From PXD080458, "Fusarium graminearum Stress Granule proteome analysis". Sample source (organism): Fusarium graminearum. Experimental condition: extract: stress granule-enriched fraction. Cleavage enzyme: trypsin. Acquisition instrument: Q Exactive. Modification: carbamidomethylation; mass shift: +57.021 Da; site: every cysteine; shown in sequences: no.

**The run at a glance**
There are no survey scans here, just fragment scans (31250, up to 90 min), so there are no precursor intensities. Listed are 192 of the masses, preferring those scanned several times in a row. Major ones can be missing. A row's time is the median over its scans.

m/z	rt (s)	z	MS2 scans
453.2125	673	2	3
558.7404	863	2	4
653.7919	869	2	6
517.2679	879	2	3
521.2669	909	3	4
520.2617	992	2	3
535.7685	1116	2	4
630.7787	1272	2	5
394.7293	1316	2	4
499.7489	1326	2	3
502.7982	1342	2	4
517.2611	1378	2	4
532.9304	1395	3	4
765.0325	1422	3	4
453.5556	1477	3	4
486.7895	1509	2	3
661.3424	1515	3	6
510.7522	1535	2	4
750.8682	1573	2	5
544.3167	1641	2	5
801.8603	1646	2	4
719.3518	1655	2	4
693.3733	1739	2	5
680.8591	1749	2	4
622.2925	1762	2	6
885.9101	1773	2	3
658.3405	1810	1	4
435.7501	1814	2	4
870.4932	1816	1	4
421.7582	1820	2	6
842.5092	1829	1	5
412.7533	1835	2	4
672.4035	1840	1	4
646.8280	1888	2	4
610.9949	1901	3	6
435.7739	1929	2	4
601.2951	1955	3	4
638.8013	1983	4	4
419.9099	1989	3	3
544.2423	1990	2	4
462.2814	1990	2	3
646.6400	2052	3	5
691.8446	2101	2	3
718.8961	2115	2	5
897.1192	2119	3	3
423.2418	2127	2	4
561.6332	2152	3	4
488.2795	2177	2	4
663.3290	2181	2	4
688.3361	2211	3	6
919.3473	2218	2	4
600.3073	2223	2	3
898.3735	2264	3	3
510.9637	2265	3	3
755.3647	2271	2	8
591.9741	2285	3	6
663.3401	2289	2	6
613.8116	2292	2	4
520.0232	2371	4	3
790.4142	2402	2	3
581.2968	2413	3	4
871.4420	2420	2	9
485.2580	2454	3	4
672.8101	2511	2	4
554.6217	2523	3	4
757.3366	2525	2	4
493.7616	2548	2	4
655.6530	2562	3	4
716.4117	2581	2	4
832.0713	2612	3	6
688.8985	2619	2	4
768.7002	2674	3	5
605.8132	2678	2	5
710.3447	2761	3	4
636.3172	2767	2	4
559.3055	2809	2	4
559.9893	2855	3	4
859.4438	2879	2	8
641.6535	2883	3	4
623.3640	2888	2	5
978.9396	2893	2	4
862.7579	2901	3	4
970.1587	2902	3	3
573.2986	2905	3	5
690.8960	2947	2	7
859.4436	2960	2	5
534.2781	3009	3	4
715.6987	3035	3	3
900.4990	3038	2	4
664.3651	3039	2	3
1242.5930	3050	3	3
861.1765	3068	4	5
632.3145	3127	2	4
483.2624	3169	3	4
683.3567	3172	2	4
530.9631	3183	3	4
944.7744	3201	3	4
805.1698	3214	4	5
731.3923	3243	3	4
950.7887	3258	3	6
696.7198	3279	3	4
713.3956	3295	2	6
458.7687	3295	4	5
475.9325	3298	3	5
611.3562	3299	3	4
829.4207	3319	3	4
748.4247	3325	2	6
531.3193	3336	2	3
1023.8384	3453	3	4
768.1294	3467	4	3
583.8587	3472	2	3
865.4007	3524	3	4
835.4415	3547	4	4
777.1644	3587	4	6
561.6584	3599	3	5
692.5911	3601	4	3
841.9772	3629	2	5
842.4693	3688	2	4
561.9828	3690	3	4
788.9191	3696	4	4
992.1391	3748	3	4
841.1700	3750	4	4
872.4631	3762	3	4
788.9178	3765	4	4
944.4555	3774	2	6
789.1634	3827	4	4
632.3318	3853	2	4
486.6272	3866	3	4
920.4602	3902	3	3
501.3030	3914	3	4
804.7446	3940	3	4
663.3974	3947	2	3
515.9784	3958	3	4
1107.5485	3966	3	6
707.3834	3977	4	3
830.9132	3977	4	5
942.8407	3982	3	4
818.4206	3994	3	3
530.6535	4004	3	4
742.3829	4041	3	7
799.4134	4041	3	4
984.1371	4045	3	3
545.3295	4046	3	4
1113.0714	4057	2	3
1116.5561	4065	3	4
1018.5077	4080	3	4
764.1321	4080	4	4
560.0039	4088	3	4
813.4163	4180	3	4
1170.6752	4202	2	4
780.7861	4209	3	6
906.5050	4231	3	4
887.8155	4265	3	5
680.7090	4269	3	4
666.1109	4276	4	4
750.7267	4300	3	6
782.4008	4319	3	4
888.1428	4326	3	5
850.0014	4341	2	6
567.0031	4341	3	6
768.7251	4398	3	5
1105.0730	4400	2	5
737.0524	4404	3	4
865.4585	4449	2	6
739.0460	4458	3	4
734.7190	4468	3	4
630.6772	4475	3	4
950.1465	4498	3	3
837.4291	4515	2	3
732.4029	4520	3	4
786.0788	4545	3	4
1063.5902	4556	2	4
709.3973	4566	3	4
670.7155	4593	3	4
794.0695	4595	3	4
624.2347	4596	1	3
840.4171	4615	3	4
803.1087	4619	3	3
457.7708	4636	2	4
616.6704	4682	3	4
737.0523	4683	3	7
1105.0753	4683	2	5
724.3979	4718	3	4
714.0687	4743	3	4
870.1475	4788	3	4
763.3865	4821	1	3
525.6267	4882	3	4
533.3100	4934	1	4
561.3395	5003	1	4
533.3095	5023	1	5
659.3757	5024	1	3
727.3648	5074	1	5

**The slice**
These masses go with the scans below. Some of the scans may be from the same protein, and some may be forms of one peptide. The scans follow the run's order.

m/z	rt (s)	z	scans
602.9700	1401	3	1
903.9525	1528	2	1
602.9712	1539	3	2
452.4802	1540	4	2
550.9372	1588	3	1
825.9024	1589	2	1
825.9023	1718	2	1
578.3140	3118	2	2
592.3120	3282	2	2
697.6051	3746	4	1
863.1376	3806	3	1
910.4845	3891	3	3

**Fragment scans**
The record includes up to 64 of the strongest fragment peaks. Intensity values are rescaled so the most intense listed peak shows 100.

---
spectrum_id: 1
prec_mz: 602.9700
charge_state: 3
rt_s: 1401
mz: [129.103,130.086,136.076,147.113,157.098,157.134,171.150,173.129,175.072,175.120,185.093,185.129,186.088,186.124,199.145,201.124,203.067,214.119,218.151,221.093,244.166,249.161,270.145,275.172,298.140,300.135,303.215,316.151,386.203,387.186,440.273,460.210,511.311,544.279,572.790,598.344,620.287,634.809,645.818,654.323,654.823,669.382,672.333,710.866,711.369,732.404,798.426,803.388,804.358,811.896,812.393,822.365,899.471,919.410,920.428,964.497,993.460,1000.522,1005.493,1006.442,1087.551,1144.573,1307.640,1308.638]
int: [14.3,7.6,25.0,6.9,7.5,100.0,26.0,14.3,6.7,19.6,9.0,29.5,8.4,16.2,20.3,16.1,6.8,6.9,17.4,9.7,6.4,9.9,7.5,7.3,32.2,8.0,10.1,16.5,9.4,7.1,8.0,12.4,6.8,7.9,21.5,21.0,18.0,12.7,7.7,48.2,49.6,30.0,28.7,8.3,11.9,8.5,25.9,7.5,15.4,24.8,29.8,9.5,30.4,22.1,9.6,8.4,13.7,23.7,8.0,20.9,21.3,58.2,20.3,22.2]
Interpreted peaks: {"Imm-Y": 136.08, "a2": 157.13, "internal-SI-CO": 173.13, "internal-DS-CO": 175.07, "y1": 175.12, "b2": 185.13, "internal-SI": 201.12, "internal-DS": 203.07, "internal-YG": 221.09, "internal-LDS-H2O": 298.14, "y2": 303.22, "internal-LDS": 316.15, "b4": 387.19, "y3": 440.27, "y4": 511.31, "y10++": 544.28, "y11++": 572.79, "y5": 598.34, "y12++": 654.32, "y12++ isotope": 654.82, "y6": 669.38, "y13++": 710.87, "y13++ isotope": 711.37, "y7": 798.43, "y15-NH3++": 803.39, "y15++": 811.90, "y15++ isotope": 812.39, "y8": 899.47, "y9": 1000.52, "y10": 1087.55, "y11": 1144.57, "y12": 1307.64, "y12 isotope": 1308.64}
Best candidate: ALDSIYGSTTEASAHKR (secure, 99%)
Source protein: Large ribosomal subunit protein uL4 C-terminal domain-containing protein (MDCFG202_LOCUS206396, A0A9N8NJJ1, Gibberella zeae)

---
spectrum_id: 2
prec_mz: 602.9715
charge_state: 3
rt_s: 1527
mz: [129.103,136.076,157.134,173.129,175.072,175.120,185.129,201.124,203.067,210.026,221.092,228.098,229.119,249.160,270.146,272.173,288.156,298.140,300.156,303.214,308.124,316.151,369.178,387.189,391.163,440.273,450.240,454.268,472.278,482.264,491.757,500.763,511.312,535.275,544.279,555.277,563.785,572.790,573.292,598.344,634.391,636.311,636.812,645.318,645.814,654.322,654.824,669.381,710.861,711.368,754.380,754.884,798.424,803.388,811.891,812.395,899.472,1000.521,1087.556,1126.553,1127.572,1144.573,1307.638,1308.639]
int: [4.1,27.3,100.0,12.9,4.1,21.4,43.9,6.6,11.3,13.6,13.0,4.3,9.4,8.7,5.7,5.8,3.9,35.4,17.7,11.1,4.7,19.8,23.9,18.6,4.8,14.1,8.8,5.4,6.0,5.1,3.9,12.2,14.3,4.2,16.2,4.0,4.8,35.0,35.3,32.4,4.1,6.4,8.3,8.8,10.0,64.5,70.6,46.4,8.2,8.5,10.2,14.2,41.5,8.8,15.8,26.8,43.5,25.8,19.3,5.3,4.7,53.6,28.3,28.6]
Same precursor as scan 1, but 2 min later. Shared peaks include scan 1's y10, y10++, y11, y11++, y12, y12++, y13++ and y15++.
Interpreted peaks: {"Imm-Y": 136.08, "a2": 157.13, "internal-SI-CO": 173.13, "internal-DS-CO": 175.07, "y1": 175.12, "b2": 185.13, "internal-SI": 201.12, "internal-DS": 203.07, "internal-YG": 221.09, "internal-LD": 229.12, "internal-LDS-H2O": 298.14, "b3": 300.16, "y2": 303.21, "internal-YGS": 308.12, "internal-LDS": 316.15, "b4-H2O": 369.18, "b4": 387.19, "y3": 440.27, "y8++": 450.24, "b5-H2O": 482.26, "y9-H2O++": 491.76, "y9++": 500.76, "y4": 511.31, "y10-H2O++": 535.28, "y10++": 544.28, "y11-H2O++": 563.79, "y11++": 572.79, "y11++ isotope": 573.29, "y5": 598.34, "y12-NH3++": 645.81, "y12++": 654.32, "y12++ isotope": 654.82, "y6": 669.38, "y13++": 710.86, "y13++ isotope": 711.37, "y14++": 754.38, "y14++ isotope": 754.88, "y7": 798.42, "y15-NH3++": 803.39, "y15++": 811.89, "y15++ isotope": 812.40, "y8": 899.47, "y9": 1000.52, "y10": 1087.56, "y11-H2O": 1126.55, "y11": 1144.57, "y12": 1307.64, "y12 isotope": 1308.64}
Best candidate: ALDSIYGSTTEASAHKR (secure, 99%)
Source protein: Large ribosomal subunit protein uL4 C-terminal domain-containing protein (MDCFG202_LOCUS206396, A0A9N8NJJ1, Gibberella zeae)

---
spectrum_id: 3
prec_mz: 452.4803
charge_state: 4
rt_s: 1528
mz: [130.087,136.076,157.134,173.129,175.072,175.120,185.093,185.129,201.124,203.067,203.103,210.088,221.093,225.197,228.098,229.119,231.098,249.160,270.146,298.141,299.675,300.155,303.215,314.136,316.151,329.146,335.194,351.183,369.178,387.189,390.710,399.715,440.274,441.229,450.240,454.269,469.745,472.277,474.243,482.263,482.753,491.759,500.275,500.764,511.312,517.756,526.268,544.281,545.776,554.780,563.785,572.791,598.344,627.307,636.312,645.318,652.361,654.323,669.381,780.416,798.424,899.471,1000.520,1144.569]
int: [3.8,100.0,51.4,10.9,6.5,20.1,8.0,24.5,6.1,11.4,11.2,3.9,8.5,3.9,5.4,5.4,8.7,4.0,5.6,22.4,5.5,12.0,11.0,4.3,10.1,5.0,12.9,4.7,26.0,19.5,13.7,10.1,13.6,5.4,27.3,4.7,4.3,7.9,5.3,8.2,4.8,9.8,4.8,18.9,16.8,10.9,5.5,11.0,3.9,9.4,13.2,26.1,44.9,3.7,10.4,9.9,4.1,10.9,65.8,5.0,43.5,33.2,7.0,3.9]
The same neutral mass as scan 2, in a different charge state and at about the same time. Shared peaks include that scan's y8, y8++, y9, y9++, y10++, y11, y11++ and y12++.
Interpreted peaks: {"Imm-Y": 136.08, "a2": 157.13, "internal-SI-CO": 173.13, "internal-DS-CO": 175.07, "y1": 175.12, "internal-TT-H2O": 185.09, "b2": 185.13, "internal-SI": 201.12, "internal-DS": 203.07, "internal-TT": 203.10, "internal-YG": 221.09, "internal-LD": 229.12, "internal-TE": 231.10, "internal-LDS-H2O": 298.14, "y5++": 299.68, "b3": 300.16, "y2": 303.22, "internal-LDS": 316.15, "y6++": 335.19, "b4-H2O": 369.18, "b4": 387.19, "y7-H2O++": 390.71, "y7++": 399.72, "y3": 440.27, "y8++": 450.24, "a5": 472.28, "y13+++": 474.24, "b5-H2O": 482.26, "y9-H2O++": 491.76, "b5": 500.28, "y9++": 500.76, "y4": 511.31, "y10++": 544.28, "y11-H2O++": 563.79, "y11++": 572.79, "y5": 598.34, "y6-NH3": 652.36, "y12++": 654.32, "y6": 669.38, "y7-H2O": 780.42, "y7": 798.42, "y8": 899.47, "y9": 1000.52, "y11": 1144.57}
Best candidate: ALDSIYGSTTEASAHKR (secure, 99%)
Source protein: Large ribosomal subunit protein uL4 C-terminal domain-containing protein (MDCFG202_LOCUS206396, A0A9N8NJJ1, Gibberella zeae)

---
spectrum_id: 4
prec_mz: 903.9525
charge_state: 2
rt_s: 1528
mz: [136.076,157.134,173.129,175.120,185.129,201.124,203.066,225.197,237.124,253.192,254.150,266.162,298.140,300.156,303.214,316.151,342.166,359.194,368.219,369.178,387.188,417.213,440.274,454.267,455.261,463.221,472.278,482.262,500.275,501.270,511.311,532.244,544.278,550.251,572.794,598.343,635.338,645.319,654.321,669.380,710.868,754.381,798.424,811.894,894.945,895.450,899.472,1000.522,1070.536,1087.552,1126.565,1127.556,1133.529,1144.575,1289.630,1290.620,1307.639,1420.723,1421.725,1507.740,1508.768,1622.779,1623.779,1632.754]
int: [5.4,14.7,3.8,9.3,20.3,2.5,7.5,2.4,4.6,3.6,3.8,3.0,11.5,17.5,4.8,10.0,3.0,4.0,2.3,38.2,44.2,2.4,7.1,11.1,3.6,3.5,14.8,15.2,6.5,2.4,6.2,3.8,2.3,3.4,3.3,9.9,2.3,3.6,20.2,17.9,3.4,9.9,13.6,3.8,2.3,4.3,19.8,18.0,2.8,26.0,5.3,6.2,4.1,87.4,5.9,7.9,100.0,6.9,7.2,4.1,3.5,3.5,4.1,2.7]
The same neutral mass as scan 3, in a different charge state and at about the same time. Recurring here: scan 3's y6, y7, y8, y9, y10++, y11, y11++ and y12++.
Interpreted peaks: {"Imm-Y": 136.08, "a2": 157.13, "internal-SI-CO": 173.13, "y1": 175.12, "b2": 185.13, "internal-SI": 201.12, "internal-DS": 203.07, "internal-HK": 266.16, "internal-LDS-H2O": 298.14, "b3": 300.16, "y2": 303.21, "internal-LDS": 316.15, "a4": 359.19, "b4-H2O": 369.18, "b4": 387.19, "y3": 440.27, "a5": 472.28, "b5-H2O": 482.26, "b5": 500.28, "y4": 511.31, "y10++": 544.28, "y11++": 572.79, "y5": 598.34, "y12++": 654.32, "y6": 669.38, "y13++": 710.87, "y14++": 754.38, "y7": 798.42, "y15++": 811.89, "prec-H2O++": 894.95, "prec-NH3++": 895.45, "y8": 899.47, "y9": 1000.52, "y10": 1087.55, "y11-H2O": 1126.57, "y11-NH3": 1127.56, "y11": 1144.58, "y12-H2O": 1289.63, "y12-NH3": 1290.62, "y12": 1307.64, "y13": 1420.72, "y13 isotope": 1421.73, "y15": 1622.78, "y15 isotope": 1623.78}
Best candidate: ALDSIYGSTTEASAHKR (secure, 99%)
Source protein: Large ribosomal subunit protein uL4 C-terminal domain-containing protein (MDCFG202_LOCUS206396, A0A9N8NJJ1, Gibberella zeae)

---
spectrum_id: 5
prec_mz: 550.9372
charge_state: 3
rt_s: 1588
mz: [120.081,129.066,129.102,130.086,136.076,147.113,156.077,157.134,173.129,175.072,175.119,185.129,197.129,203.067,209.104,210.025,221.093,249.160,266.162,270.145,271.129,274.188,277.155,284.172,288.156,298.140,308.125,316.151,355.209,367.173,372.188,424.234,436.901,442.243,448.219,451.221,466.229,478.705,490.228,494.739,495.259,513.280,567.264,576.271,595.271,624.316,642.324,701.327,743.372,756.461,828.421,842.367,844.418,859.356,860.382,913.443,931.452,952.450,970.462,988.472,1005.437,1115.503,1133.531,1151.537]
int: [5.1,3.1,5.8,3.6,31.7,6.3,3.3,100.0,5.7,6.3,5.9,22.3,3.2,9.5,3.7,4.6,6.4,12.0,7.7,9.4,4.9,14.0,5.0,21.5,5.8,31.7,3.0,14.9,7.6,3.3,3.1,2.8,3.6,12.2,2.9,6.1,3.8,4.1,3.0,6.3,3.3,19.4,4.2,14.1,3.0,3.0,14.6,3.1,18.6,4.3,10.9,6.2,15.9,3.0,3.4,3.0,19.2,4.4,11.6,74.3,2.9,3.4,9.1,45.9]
Against scan 1, the neutral mass is about 156.10 Da lighter. Shared peaks include scan 1's b2. Shifted by that mass: scan 1's y2 to 147.11 (y1 here), y3 to 284.17 (y2 here), y4 to 355.21 (y3 here), y5 to 442.24 (y4 here), y6 to 513.28 (y5 here).
Interpreted peaks: {"y1-H2O": 129.10, "y1-NH3": 130.09, "Imm-Y": 136.08, "y1": 147.11, "a2": 157.13, "internal-DS-CO": 175.07, "b2": 185.13, "internal-DS": 203.07, "internal-AH": 209.10, "internal-YG": 221.09, "internal-IY-CO": 249.16, "y2-H2O": 266.16, "internal-IY": 277.16, "y2": 284.17, "internal-LDS-H2O": 298.14, "internal-YGS": 308.13, "internal-LDS": 316.15, "y3": 355.21, "internal-ASAH": 367.17, "y7++": 372.19, "y4-H2O": 424.23, "y4": 442.24, "y13+++": 451.22, "y9++": 466.23, "y10++": 494.74, "y5": 513.28, "y11-H2O++": 567.26, "y11++": 576.27, "y6-H2O": 624.32, "y6": 642.32, "y7": 743.37, "y8": 844.42, "y9-H2O": 913.44, "y9": 931.45, "y10-H2O": 970.46, "y10": 988.47, "y11-H2O": 1133.53, "y11": 1151.54}
Best candidate: ALDSIYGSTTEASAHK (secure, 99%)
Source protein: Large ribosomal subunit protein uL4 C-terminal domain-containing protein (MDCFG202_LOCUS206396, A0A9N8NJJ1, Gibberella zeae)

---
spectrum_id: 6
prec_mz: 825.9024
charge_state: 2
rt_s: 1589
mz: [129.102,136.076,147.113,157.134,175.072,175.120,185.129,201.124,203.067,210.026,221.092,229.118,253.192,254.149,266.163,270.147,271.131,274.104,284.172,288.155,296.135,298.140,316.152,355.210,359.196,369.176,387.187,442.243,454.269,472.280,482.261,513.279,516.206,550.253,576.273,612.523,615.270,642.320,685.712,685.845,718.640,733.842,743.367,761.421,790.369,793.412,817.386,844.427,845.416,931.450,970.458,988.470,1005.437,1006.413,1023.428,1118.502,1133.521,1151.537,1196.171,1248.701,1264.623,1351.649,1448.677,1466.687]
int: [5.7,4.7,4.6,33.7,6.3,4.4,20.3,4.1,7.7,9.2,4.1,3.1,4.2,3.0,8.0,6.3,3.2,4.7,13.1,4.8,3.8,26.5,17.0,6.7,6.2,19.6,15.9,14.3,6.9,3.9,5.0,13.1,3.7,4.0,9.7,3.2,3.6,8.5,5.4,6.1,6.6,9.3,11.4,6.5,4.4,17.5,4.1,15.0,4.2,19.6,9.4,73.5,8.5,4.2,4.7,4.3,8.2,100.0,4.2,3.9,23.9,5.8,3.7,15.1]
Same neutral mass as scan 5, at another charge and at about the same time. Shared peaks include scan 5's y5, y6, y7, y8, y9, y10, y11 and y11++.
Interpreted peaks: {"y1-H2O": 129.10, "Imm-Y": 136.08, "y1": 147.11, "a2": 157.13, "internal-DS-CO": 175.07, "b2": 185.13, "internal-SI": 201.12, "internal-DS": 203.07, "internal-YG": 221.09, "internal-LD": 229.12, "y2-H2O": 266.16, "y2": 284.17, "internal-SAH": 296.14, "internal-LDS-H2O": 298.14, "internal-LDS": 316.15, "y3": 355.21, "a4": 359.20, "b4-H2O": 369.18, "b4": 387.19, "y4": 442.24, "b5-H2O": 482.26, "y5": 513.28, "y11++": 576.27, "y6": 642.32, "y14++": 733.84, "y7": 743.37, "prec-NH3++": 817.39, "y8": 844.43, "y9": 931.45, "y10-H2O": 970.46, "y10": 988.47, "y11-H2O": 1133.52, "y11": 1151.54, "y12": 1264.62, "y13": 1351.65, "y14-H2O": 1448.68, "y14": 1466.69}
Best candidate: ALDSIYGSTTEASAHK (secure, 99%)
Source protein: Large ribosomal subunit protein uL4 C-terminal domain-containing protein (MDCFG202_LOCUS206396, A0A9N8NJJ1, Gibberella zeae)

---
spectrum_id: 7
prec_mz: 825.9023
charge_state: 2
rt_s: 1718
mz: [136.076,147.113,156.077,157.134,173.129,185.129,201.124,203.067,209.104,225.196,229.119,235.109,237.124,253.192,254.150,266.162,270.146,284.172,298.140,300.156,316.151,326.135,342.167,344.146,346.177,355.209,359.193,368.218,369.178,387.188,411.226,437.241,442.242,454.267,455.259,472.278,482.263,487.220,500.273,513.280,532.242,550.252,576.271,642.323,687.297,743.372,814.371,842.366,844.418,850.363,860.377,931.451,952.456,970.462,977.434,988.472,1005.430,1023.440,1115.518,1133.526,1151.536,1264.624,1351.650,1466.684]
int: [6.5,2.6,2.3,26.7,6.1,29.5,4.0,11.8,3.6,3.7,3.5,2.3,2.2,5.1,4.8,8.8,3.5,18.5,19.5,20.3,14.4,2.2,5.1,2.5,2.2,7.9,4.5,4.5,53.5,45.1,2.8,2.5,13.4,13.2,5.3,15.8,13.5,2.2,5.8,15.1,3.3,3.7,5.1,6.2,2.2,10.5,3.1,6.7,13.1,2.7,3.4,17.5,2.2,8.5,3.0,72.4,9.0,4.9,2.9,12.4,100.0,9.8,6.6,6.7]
The same precursor as scan 6, but 2 min later. Shared peaks include scan 6's y8, y9, y10, y11, y11++, y12, y13 and y14.
Interpreted peaks: {"Imm-Y": 136.08, "y1": 147.11, "a2": 157.13, "internal-SI-CO": 173.13, "b2": 185.13, "internal-SI": 201.12, "internal-DS": 203.07, "internal-AH": 209.10, "internal-LD": 229.12, "y2-H2O": 266.16, "y2": 284.17, "internal-LDS-H2O": 298.14, "b3": 300.16, "internal-LDS": 316.15, "y3": 355.21, "a4": 359.19, "b4-H2O": 369.18, "b4": 387.19, "y4": 442.24, "a5": 472.28, "b5-H2O": 482.26, "b5": 500.27, "y5": 513.28, "y11++": 576.27, "y6": 642.32, "y7": 743.37, "y8": 844.42, "y9": 931.45, "y10-H2O": 970.46, "y10": 988.47, "y11-H2O": 1133.53, "y11": 1151.54, "y12": 1264.62, "y13": 1351.65, "y14": 1466.68}
Best candidate: ALDSIYGSTTEASAHK (secure, 99%)
Source protein: Large ribosomal subunit protein uL4 C-terminal domain-containing protein (MDCFG202_LOCUS206396, A0A9N8NJJ1, Gibberella zeae)

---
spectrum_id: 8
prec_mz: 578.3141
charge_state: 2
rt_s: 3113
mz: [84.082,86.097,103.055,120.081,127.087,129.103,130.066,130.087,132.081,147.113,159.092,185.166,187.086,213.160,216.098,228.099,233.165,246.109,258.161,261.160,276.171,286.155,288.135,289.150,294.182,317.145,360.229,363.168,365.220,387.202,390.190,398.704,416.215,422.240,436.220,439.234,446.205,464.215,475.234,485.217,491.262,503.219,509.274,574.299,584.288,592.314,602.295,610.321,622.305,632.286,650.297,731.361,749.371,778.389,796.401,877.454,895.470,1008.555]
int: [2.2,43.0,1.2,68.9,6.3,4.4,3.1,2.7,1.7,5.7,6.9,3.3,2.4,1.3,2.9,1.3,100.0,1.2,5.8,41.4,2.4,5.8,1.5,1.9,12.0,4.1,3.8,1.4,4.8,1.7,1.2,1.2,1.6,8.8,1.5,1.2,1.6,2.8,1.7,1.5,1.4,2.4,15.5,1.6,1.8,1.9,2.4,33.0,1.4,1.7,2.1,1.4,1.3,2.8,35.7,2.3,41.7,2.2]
Interpreted peaks: {"Imm-K-NH3": 84.08, "Imm-L/I": 86.10, "Imm-F": 120.08, "y1-H2O": 129.10, "y1-NH3": 130.09, "y1": 147.11, "Imm-W": 159.09, "internal-IV-CO": 185.17, "internal-IV": 213.16, "internal-SGA": 216.10, "internal-TSG-H2O": 228.10, "a2": 233.17, "internal-TSG": 246.11, "internal-VW-CO": 258.16, "b2": 261.16, "y2-H2O": 276.17, "internal-VW": 286.16, "internal-WT": 288.14, "y2": 294.18, "internal-TSGA": 317.15, "b3": 360.23, "internal-SGAF": 363.17, "y3": 365.22, "internal-VWT": 387.20, "y7-NH3++": 390.19, "y7++": 398.70, "y4": 422.24, "y8-H2O++": 439.23, "y5-H2O": 491.26, "y5": 509.27, "y6-H2O": 592.31, "y6": 610.32, "y7-H2O": 778.39, "y7": 796.40, "y8-H2O": 877.45, "y8": 895.47, "y9": 1008.56}
Best candidate: FIVWTSGAFK (secure, 99%)
Source protein: Large ribosomal subunit protein uL4 C-terminal domain-containing protein (MDCFG202_LOCUS206396, A0A9N8NJJ1, Gibberella zeae)

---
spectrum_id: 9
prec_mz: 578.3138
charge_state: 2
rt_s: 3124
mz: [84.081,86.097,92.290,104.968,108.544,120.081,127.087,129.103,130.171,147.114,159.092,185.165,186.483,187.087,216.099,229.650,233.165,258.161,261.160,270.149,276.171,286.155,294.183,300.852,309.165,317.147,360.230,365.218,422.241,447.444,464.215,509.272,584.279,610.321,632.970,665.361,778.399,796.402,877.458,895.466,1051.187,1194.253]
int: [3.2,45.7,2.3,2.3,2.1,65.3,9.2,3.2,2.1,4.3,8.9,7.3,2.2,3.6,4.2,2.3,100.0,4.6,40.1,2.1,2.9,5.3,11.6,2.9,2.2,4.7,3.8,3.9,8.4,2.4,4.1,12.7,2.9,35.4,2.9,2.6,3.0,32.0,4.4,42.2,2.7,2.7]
Same precursor as scan 8 and at about the same time. Shared peaks include scan 8's y1, y2, y3, y4, y5, y6, y7 and y8.
Interpreted peaks: {"Imm-K-NH3": 84.08, "Imm-L/I": 86.10, "Imm-F": 120.08, "y1-H2O": 129.10, "y1": 147.11, "Imm-W": 159.09, "internal-SGA": 216.10, "a2": 233.17, "internal-VW-CO": 258.16, "b2": 261.16, "y2-H2O": 276.17, "internal-VW": 286.16, "y2": 294.18, "internal-TSGA": 317.15, "b3": 360.23, "y3": 365.22, "y4": 422.24, "y5": 509.27, "y6": 610.32, "y7-H2O": 778.40, "y7": 796.40, "y8-H2O": 877.46, "y8": 895.47}
Best candidate: FIVWTSGAFK (secure, 99%)
Source protein: Large ribosomal subunit protein uL4 C-terminal domain-containing protein (MDCFG202_LOCUS206396, A0A9N8NJJ1, Gibberella zeae)

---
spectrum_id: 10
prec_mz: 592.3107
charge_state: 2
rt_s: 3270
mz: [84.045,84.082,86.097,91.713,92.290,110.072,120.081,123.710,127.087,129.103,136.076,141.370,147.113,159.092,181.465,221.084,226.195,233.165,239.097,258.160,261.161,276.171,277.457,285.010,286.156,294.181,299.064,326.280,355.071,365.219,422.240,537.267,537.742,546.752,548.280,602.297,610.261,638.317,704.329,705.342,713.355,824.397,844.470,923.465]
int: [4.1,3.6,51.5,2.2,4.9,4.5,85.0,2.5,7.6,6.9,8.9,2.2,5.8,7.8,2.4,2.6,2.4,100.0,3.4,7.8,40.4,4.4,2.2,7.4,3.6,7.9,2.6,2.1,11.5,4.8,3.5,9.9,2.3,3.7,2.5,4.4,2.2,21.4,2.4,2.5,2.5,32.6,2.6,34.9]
Compared with scan 8, the neutral mass is about 27.99 Da heavier. Recurring here: scan 8's b2, y1, y2, y3 and y4. Moved by the same mass: that scan's y5 to 537.27, y6 to 638.32, y7 to 824.40, y8 to 923.47.
Interpreted peaks: {"Imm-K-NH3": 84.08, "Imm-L/I": 86.10, "Imm-F": 120.08, "y1-H2O": 129.10, "y1": 147.11, "Imm-W": 159.09, "a2": 233.17, "internal-VW-CO": 258.16, "b2": 261.16, "y2-H2O": 276.17, "internal-VW": 286.16, "y2": 294.18, "y3": 365.22, "y4": 422.24, "y5": 537.27, "y6": 638.32, "y7": 824.40, "y8": 923.47}
Best candidate: FIVWTS[+27.9949]GAFK (probable, 90%)
Source protein: Large ribosomal subunit protein uL4 C-terminal domain-containing protein (MDCFG202_LOCUS206396, A0A9N8NJJ1, Gibberella zeae)

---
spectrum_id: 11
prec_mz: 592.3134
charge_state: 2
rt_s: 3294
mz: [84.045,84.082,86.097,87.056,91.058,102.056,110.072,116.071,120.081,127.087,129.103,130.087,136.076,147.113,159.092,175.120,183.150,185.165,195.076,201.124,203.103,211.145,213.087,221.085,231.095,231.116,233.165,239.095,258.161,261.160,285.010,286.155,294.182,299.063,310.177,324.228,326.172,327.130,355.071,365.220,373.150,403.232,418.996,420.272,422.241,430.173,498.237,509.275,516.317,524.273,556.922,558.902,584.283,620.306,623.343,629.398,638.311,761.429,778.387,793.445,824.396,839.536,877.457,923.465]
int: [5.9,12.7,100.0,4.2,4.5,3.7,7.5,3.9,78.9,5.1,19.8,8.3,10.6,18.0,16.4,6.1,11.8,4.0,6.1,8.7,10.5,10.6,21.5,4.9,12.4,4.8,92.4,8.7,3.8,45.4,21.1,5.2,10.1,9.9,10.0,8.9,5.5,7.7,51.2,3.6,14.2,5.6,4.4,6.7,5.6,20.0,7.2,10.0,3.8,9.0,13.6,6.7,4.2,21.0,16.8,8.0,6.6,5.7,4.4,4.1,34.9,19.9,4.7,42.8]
The same precursor as scan 10 and at about the same time. A modification may sit on another residue here, which would move the fragments between the two sites. Shared peaks include that scan's b2, y1, y2, y3, y4, y6, y7 and y8.
Interpreted peaks: {"Imm-K-NH3": 84.08, "Imm-L/I": 86.10, "Imm-F": 120.08, "y1-H2O": 129.10, "y1-NH3": 130.09, "y1": 147.11, "Imm-W": 159.09, "a2": 233.17, "internal-VW-CO": 258.16, "b2": 261.16, "internal-VW": 286.16, "y2": 294.18, "y3": 365.22, "y4": 422.24, "y5": 509.28, "y6-H2O": 620.31, "y6": 638.31, "y7": 824.40, "y8": 923.47}
Best candidate: FIVWT[+27.9949]SGAFK (favoured, 80%); or FIVWTS[+27.9949]GAFK (outside chance, 10%)
Source protein: Large ribosomal subunit protein uL4 C-terminal domain-containing protein (MDCFG202_LOCUS206396, A0A9N8NJJ1, Gibberella zeae)

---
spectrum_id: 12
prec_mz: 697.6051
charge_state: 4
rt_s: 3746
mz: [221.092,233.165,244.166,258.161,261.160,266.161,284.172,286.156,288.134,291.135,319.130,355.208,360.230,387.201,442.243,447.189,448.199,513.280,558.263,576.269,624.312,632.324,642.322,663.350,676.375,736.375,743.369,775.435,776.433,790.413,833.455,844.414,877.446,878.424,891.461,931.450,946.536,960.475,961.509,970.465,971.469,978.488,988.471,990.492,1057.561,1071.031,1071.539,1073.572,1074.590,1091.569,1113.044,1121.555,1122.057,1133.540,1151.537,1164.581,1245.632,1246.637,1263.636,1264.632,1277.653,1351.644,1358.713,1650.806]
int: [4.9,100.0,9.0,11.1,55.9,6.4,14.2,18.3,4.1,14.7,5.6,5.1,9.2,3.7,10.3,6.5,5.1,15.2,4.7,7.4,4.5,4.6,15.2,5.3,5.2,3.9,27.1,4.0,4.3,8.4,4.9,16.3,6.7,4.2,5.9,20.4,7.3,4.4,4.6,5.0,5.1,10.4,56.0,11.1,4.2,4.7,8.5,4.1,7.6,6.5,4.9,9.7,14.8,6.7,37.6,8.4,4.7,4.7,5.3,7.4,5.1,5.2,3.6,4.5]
Relative to scan 6, this peptide measures about 1136.60 Da heavier. Shared peaks include that scan's y7, y8, y9, y10, y11, y11++, y12 and y13.
Interpreted peaks: {"internal-YG": 221.09, "a2": 233.17, "internal-VW-CO": 258.16, "b2": 261.16, "y2-H2O": 266.16, "y2": 284.17, "internal-VW": 286.16, "internal-WT": 288.13, "y3": 355.21, "b3": 360.23, "internal-VWT": 387.20, "y4": 442.24, "y5": 513.28, "y11++": 576.27, "y6-H2O": 624.31, "y6": 642.32, "y7": 743.37, "y8": 844.41, "b16-H2O++": 891.46, "y9": 931.45, "y10-H2O": 970.47, "y10-H2O isotope": 971.47, "y10": 988.47, "y19-NH3++": 990.49, "y21++": 1071.03, "y21++ isotope": 1071.54, "y22-NH3++": 1113.04, "y22++": 1121.56, "y22++ isotope": 1122.06, "y11-H2O": 1133.54, "y11": 1151.54, "b22-H2O++": 1164.58, "y12": 1264.63, "y13": 1351.64, "y16": 1650.81}
Best candidate: FIVWTSGAFKALDSIYGSTTEASAHK (secure, 99%)
Source protein: Large ribosomal subunit protein uL4 C-terminal domain-containing protein (MDCFG202_LOCUS206396, A0A9N8NJJ1, Gibberella zeae)

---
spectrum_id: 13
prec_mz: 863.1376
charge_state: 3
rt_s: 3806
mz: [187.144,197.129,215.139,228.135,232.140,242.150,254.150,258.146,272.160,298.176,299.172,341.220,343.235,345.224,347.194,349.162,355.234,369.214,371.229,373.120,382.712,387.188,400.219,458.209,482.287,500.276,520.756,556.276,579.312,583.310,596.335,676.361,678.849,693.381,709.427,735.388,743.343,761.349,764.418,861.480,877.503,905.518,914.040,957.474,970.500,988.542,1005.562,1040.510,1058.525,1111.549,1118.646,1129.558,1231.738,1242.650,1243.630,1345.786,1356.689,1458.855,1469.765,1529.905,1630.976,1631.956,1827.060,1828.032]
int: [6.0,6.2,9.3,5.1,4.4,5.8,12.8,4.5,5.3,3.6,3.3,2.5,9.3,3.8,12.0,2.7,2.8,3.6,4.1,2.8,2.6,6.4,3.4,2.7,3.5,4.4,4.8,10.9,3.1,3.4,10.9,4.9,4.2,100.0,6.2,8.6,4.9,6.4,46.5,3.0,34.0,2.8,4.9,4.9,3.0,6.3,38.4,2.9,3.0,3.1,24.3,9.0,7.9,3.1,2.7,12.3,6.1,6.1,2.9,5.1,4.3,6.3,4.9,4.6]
Interpreted peaks: {"a2": 187.14, "b2-H2O": 197.13, "b2": 215.14, "internal-LN": 228.14, "y2": 232.14, "internal-LQ": 242.15, "b3-H2O": 254.15, "internal-TGV": 258.15, "b3": 272.16, "internal-PVT": 298.18, "internal-ALN": 299.17, "internal-LNL": 341.22, "a4": 343.24, "y3": 345.22, "y7++": 347.19, "internal-PGGH": 349.16, "internal-LLQ": 355.23, "internal-PVTA": 369.21, "b4": 371.23, "y8++": 382.71, "internal-TGVE": 387.19, "internal-TALN": 400.22, "internal-TCPV": 458.21, "y4": 482.29, "b5": 500.28, "b6-H2O": 583.31, "y6": 596.34, "y7-NH3": 676.36, "y7": 693.38, "b7-H2O": 743.34, "b7": 761.35, "y8": 764.42, "y9": 877.50, "y18-NH3++": 905.52, "y18++": 914.04, "b9": 957.47, "y10-NH3": 988.54, "y10": 1005.56, "b10-H2O": 1040.51, "b10": 1058.53, "b11-H2O": 1111.55, "y11": 1118.65, "b11": 1129.56, "y12": 1231.74, "b12": 1242.65, "y13": 1345.79, "b13": 1356.69, "y14": 1458.86, "b14": 1469.77, "y15": 1529.91, "y18": 1827.06}
Best candidate: ITGVETCPVTALNLLQLAPGGHLGR (secure, 99%)
Source protein: Large ribosomal subunit protein uL4 C-terminal domain-containing protein (MDCFG202_LOCUS206396, A0A9N8NJJ1, Gibberella zeae)

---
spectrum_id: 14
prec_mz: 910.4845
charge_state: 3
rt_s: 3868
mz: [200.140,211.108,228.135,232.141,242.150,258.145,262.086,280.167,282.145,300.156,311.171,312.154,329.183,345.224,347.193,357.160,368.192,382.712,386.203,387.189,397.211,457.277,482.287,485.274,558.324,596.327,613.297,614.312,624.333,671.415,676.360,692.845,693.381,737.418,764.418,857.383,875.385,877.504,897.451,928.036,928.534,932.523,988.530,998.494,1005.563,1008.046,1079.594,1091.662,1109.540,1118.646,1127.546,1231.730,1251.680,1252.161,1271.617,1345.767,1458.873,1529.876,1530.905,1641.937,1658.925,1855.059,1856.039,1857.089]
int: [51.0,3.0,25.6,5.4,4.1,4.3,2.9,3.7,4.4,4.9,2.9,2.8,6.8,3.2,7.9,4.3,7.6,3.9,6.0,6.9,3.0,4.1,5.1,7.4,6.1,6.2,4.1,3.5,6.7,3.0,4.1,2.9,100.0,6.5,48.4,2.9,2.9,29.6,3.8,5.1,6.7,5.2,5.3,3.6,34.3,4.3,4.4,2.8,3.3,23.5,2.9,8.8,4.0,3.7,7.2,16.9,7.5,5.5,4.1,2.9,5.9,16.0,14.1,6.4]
Against scan 13, the neutral mass is about 142.04 Da heavier. The peaks in common include that scan's y8++, y9, y10, y11, y12, y13, y14 and y15. Shifted by that mass: scan 13's b11 to 1271.62 (b12 here).
Interpreted peaks: {"a2": 200.14, "b2-NH3": 211.11, "b2": 228.14, "y2": 232.14, "internal-LQ": 242.15, "internal-TGV": 258.15, "internal-TC": 262.09, "internal-VT[+27.9949]A-H2O": 282.15, "internal-VT[+27.9949]A": 300.16, "b3-H2O": 311.17, "b3-NH3": 312.15, "b3": 329.18, "y3": 345.22, "y7++": 347.19, "internal-CPV": 357.16, "b4-H2O": 368.19, "y8++": 382.71, "b4": 386.20, "internal-TGVE": 387.19, "internal-PVT[+27.9949]A": 397.21, "a5": 457.28, "y4": 482.29, "b5": 485.27, "y6": 596.33, "b6": 614.31, "internal-PVT[+27.9949]ALN": 624.33, "y7-NH3": 676.36, "y7": 693.38, "y8": 764.42, "b8-H2O": 857.38, "b8": 875.39, "y9": 877.50, "y18++": 928.04, "y18++ isotope": 928.53, "y10-NH3": 988.53, "y10": 1005.56, "y19++": 1008.05, "y11": 1118.65, "y12": 1231.73, "y24++": 1251.68, "b12": 1271.62, "y13": 1345.77, "y14": 1458.87, "y15": 1529.88, "y16-NH3": 1641.94, "y16": 1658.93, "y18": 1855.06}
Best candidate: NITGVETCPVT[+27.9949]ALNLLQLAPGGHLGR (probable, 90%)
Source protein: Large ribosomal subunit protein uL4 C-terminal domain-containing protein (MDCFG202_LOCUS206396, A0A9N8NJJ1, Gibberella zeae)

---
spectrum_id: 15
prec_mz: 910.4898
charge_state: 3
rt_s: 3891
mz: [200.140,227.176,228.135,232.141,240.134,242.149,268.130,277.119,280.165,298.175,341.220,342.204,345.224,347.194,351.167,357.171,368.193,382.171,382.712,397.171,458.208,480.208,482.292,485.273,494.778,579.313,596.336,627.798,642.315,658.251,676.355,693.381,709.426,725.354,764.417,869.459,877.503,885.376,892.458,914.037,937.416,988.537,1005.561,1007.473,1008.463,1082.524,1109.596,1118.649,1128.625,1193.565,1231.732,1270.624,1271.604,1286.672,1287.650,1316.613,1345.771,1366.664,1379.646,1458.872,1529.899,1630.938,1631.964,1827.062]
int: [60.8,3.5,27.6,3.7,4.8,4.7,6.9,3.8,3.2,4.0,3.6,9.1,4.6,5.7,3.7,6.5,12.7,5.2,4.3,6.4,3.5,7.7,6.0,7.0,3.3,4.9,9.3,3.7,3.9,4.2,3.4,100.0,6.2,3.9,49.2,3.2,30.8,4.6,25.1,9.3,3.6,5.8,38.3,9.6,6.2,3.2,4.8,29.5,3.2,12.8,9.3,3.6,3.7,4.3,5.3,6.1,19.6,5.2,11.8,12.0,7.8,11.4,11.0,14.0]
Same precursor as scan 14 and at about the same time. A modification may sit on another residue here, which would move the fragments between the two sites. Recurring here: that scan's y8++, y9, y10, y11, y12, y13, y14 and y15.
Interpreted peaks: {"a2": 200.14, "internal-LL": 227.18, "b2": 228.14, "y2": 232.14, "internal-LQ": 242.15, "internal-PVT-H2O": 280.17, "internal-PVT": 298.18, "internal-LNL": 341.22, "y3": 345.22, "y7++": 347.19, "b4-H2O": 368.19, "y8++": 382.71, "internal-CPVT": 458.21, "b5": 485.27, "y7-NH3": 676.36, "y7": 693.38, "b7-H2O": 725.35, "y8": 764.42, "y9": 877.50, "b8-H2O": 885.38, "y18++": 914.04, "y10-NH3": 988.54, "y10": 1005.56, "y11": 1118.65, "y12": 1231.73, "b12": 1271.60, "y13": 1345.77, "b13-H2O": 1366.66, "y14": 1458.87, "y15": 1529.90, "y16": 1630.94, "y18": 1827.06}
Best candidate: NITGVET[+27.9949]CPVTALNLLQLAPGGHLGR (uncertain, 60%); or NIT[+27.9949]GVETCPVTALNLLQLAPGGHLGR (outside chance, 20%)
Source protein: Large ribosomal subunit protein uL4 C-terminal domain-containing protein (MDCFG202_LOCUS206396, A0A9N8NJJ1, Gibberella zeae), if the peptide is right

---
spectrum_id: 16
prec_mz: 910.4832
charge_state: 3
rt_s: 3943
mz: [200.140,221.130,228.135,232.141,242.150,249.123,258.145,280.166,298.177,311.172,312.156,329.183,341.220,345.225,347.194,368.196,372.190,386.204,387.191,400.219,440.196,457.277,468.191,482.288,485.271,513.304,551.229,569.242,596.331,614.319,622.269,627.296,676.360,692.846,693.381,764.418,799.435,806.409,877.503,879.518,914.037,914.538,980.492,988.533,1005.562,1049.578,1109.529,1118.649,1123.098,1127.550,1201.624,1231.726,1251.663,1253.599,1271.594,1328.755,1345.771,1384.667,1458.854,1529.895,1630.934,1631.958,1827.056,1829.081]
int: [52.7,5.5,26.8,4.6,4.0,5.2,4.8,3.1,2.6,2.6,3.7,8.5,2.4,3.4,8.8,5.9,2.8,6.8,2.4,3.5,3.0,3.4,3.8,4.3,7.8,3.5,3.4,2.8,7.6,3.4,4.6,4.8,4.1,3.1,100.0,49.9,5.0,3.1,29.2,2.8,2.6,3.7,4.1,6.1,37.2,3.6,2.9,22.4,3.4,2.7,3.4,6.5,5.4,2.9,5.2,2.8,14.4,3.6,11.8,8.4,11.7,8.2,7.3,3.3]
The same precursor as scan 14. A modification may sit on another residue here, which would move the fragments between the two sites. The peaks in common include that scan's y9, y10, y11, y12, y13, y14, y15 and y24++.
Interpreted peaks: {"a2": 200.14, "b2": 228.14, "y2": 232.14, "internal-LQ": 242.15, "internal-TGV": 258.15, "internal-PVT-H2O": 280.17, "internal-PVT": 298.18, "b3-H2O": 311.17, "b3-NH3": 312.16, "b3": 329.18, "internal-LNL": 341.22, "y3": 345.23, "y7++": 347.19, "b4-H2O": 368.20, "b4": 386.20, "internal-TGVE": 387.19, "internal-TALN": 400.22, "a5": 457.28, "y4": 482.29, "b5": 485.27, "y6": 596.33, "b6": 614.32, "y7-NH3": 676.36, "y7": 693.38, "y8": 764.42, "y9": 877.50, "y18++": 914.04, "y18++ isotope": 914.54, "y10-NH3": 988.53, "y10": 1005.56, "y20-H2O++": 1049.58, "y11": 1118.65, "y21++": 1123.10, "y12": 1231.73, "y24++": 1251.66, "b12": 1271.59, "y13-NH3": 1328.76, "y13": 1345.77, "b13": 1384.67, "y14": 1458.85, "y15": 1529.90, "y16": 1630.93, "y18": 1827.06}
Best candidate: NITGVET[+27.9949]CPVTALNLLQLAPGGHLGR (probable, 90%)
Source protein: Large ribosomal subunit protein uL4 C-terminal domain-containing protein (MDCFG202_LOCUS206396, A0A9N8NJJ1, Gibberella zeae)

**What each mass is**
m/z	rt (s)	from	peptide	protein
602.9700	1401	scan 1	ALDSIYGSTTEASAHKR	Large ribosomal subunit protein uL4 C-terminal domain-containing protein (A0A9N8NJJ1)
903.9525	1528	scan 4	ALDSIYGSTTEASAHKR	Large ribosomal subunit protein uL4 C-terminal domain-containing protein (A0A9N8NJJ1)
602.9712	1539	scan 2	ALDSIYGSTTEASAHKR	Large ribosomal subunit protein uL4 C-terminal domain-containing protein (A0A9N8NJJ1)
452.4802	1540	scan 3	ALDSIYGSTTEASAHKR	Large ribosomal subunit protein uL4 C-terminal domain-containing protein (A0A9N8NJJ1)
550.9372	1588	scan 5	ALDSIYGSTTEASAHK	Large ribosomal subunit protein uL4 C-terminal domain-containing protein (A0A9N8NJJ1)
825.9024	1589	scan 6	ALDSIYGSTTEASAHK	Large ribosomal subunit protein uL4 C-terminal domain-containing protein (A0A9N8NJJ1)
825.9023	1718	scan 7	ALDSIYGSTTEASAHK	Large ribosomal subunit protein uL4 C-terminal domain-containing protein (A0A9N8NJJ1)
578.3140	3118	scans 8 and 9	FIVWTSGAFK	Large ribosomal subunit protein uL4 C-terminal domain-containing protein (A0A9N8NJJ1)
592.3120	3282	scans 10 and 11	FIVWTS[+27.9949]GAFK	Large ribosomal subunit protein uL4 C-terminal domain-containing protein (A0A9N8NJJ1)
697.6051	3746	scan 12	FIVWTSGAFKALDSIYGSTTEASAHK	Large ribosomal subunit protein uL4 C-terminal domain-containing protein (A0A9N8NJJ1)
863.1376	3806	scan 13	ITGVETCPVTALNLLQLAPGGHLGR	Large ribosomal subunit protein uL4 C-terminal domain-containing protein (A0A9N8NJJ1)
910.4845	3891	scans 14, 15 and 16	NITGVET[+27.9949]CPVTALNLLQLAPGGHLGR	Large ribosomal subunit protein uL4 C-terminal domain-containing protein (A0A9N8NJJ1)

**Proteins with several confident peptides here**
- Scans 1, 2, 3, 4, 5, 6, 7, 8, 9, 10, 11, 12, 13, 14 and 16: 6 peptides of Large ribosomal subunit protein uL4 C-terminal domain-containing protein (MDCFG202_LOCUS206396, A0A9N8NJJ1, Gibberella zeae). These scans cover residues 1310-1362 of its 1434 residues. Scan 15 may belong here too.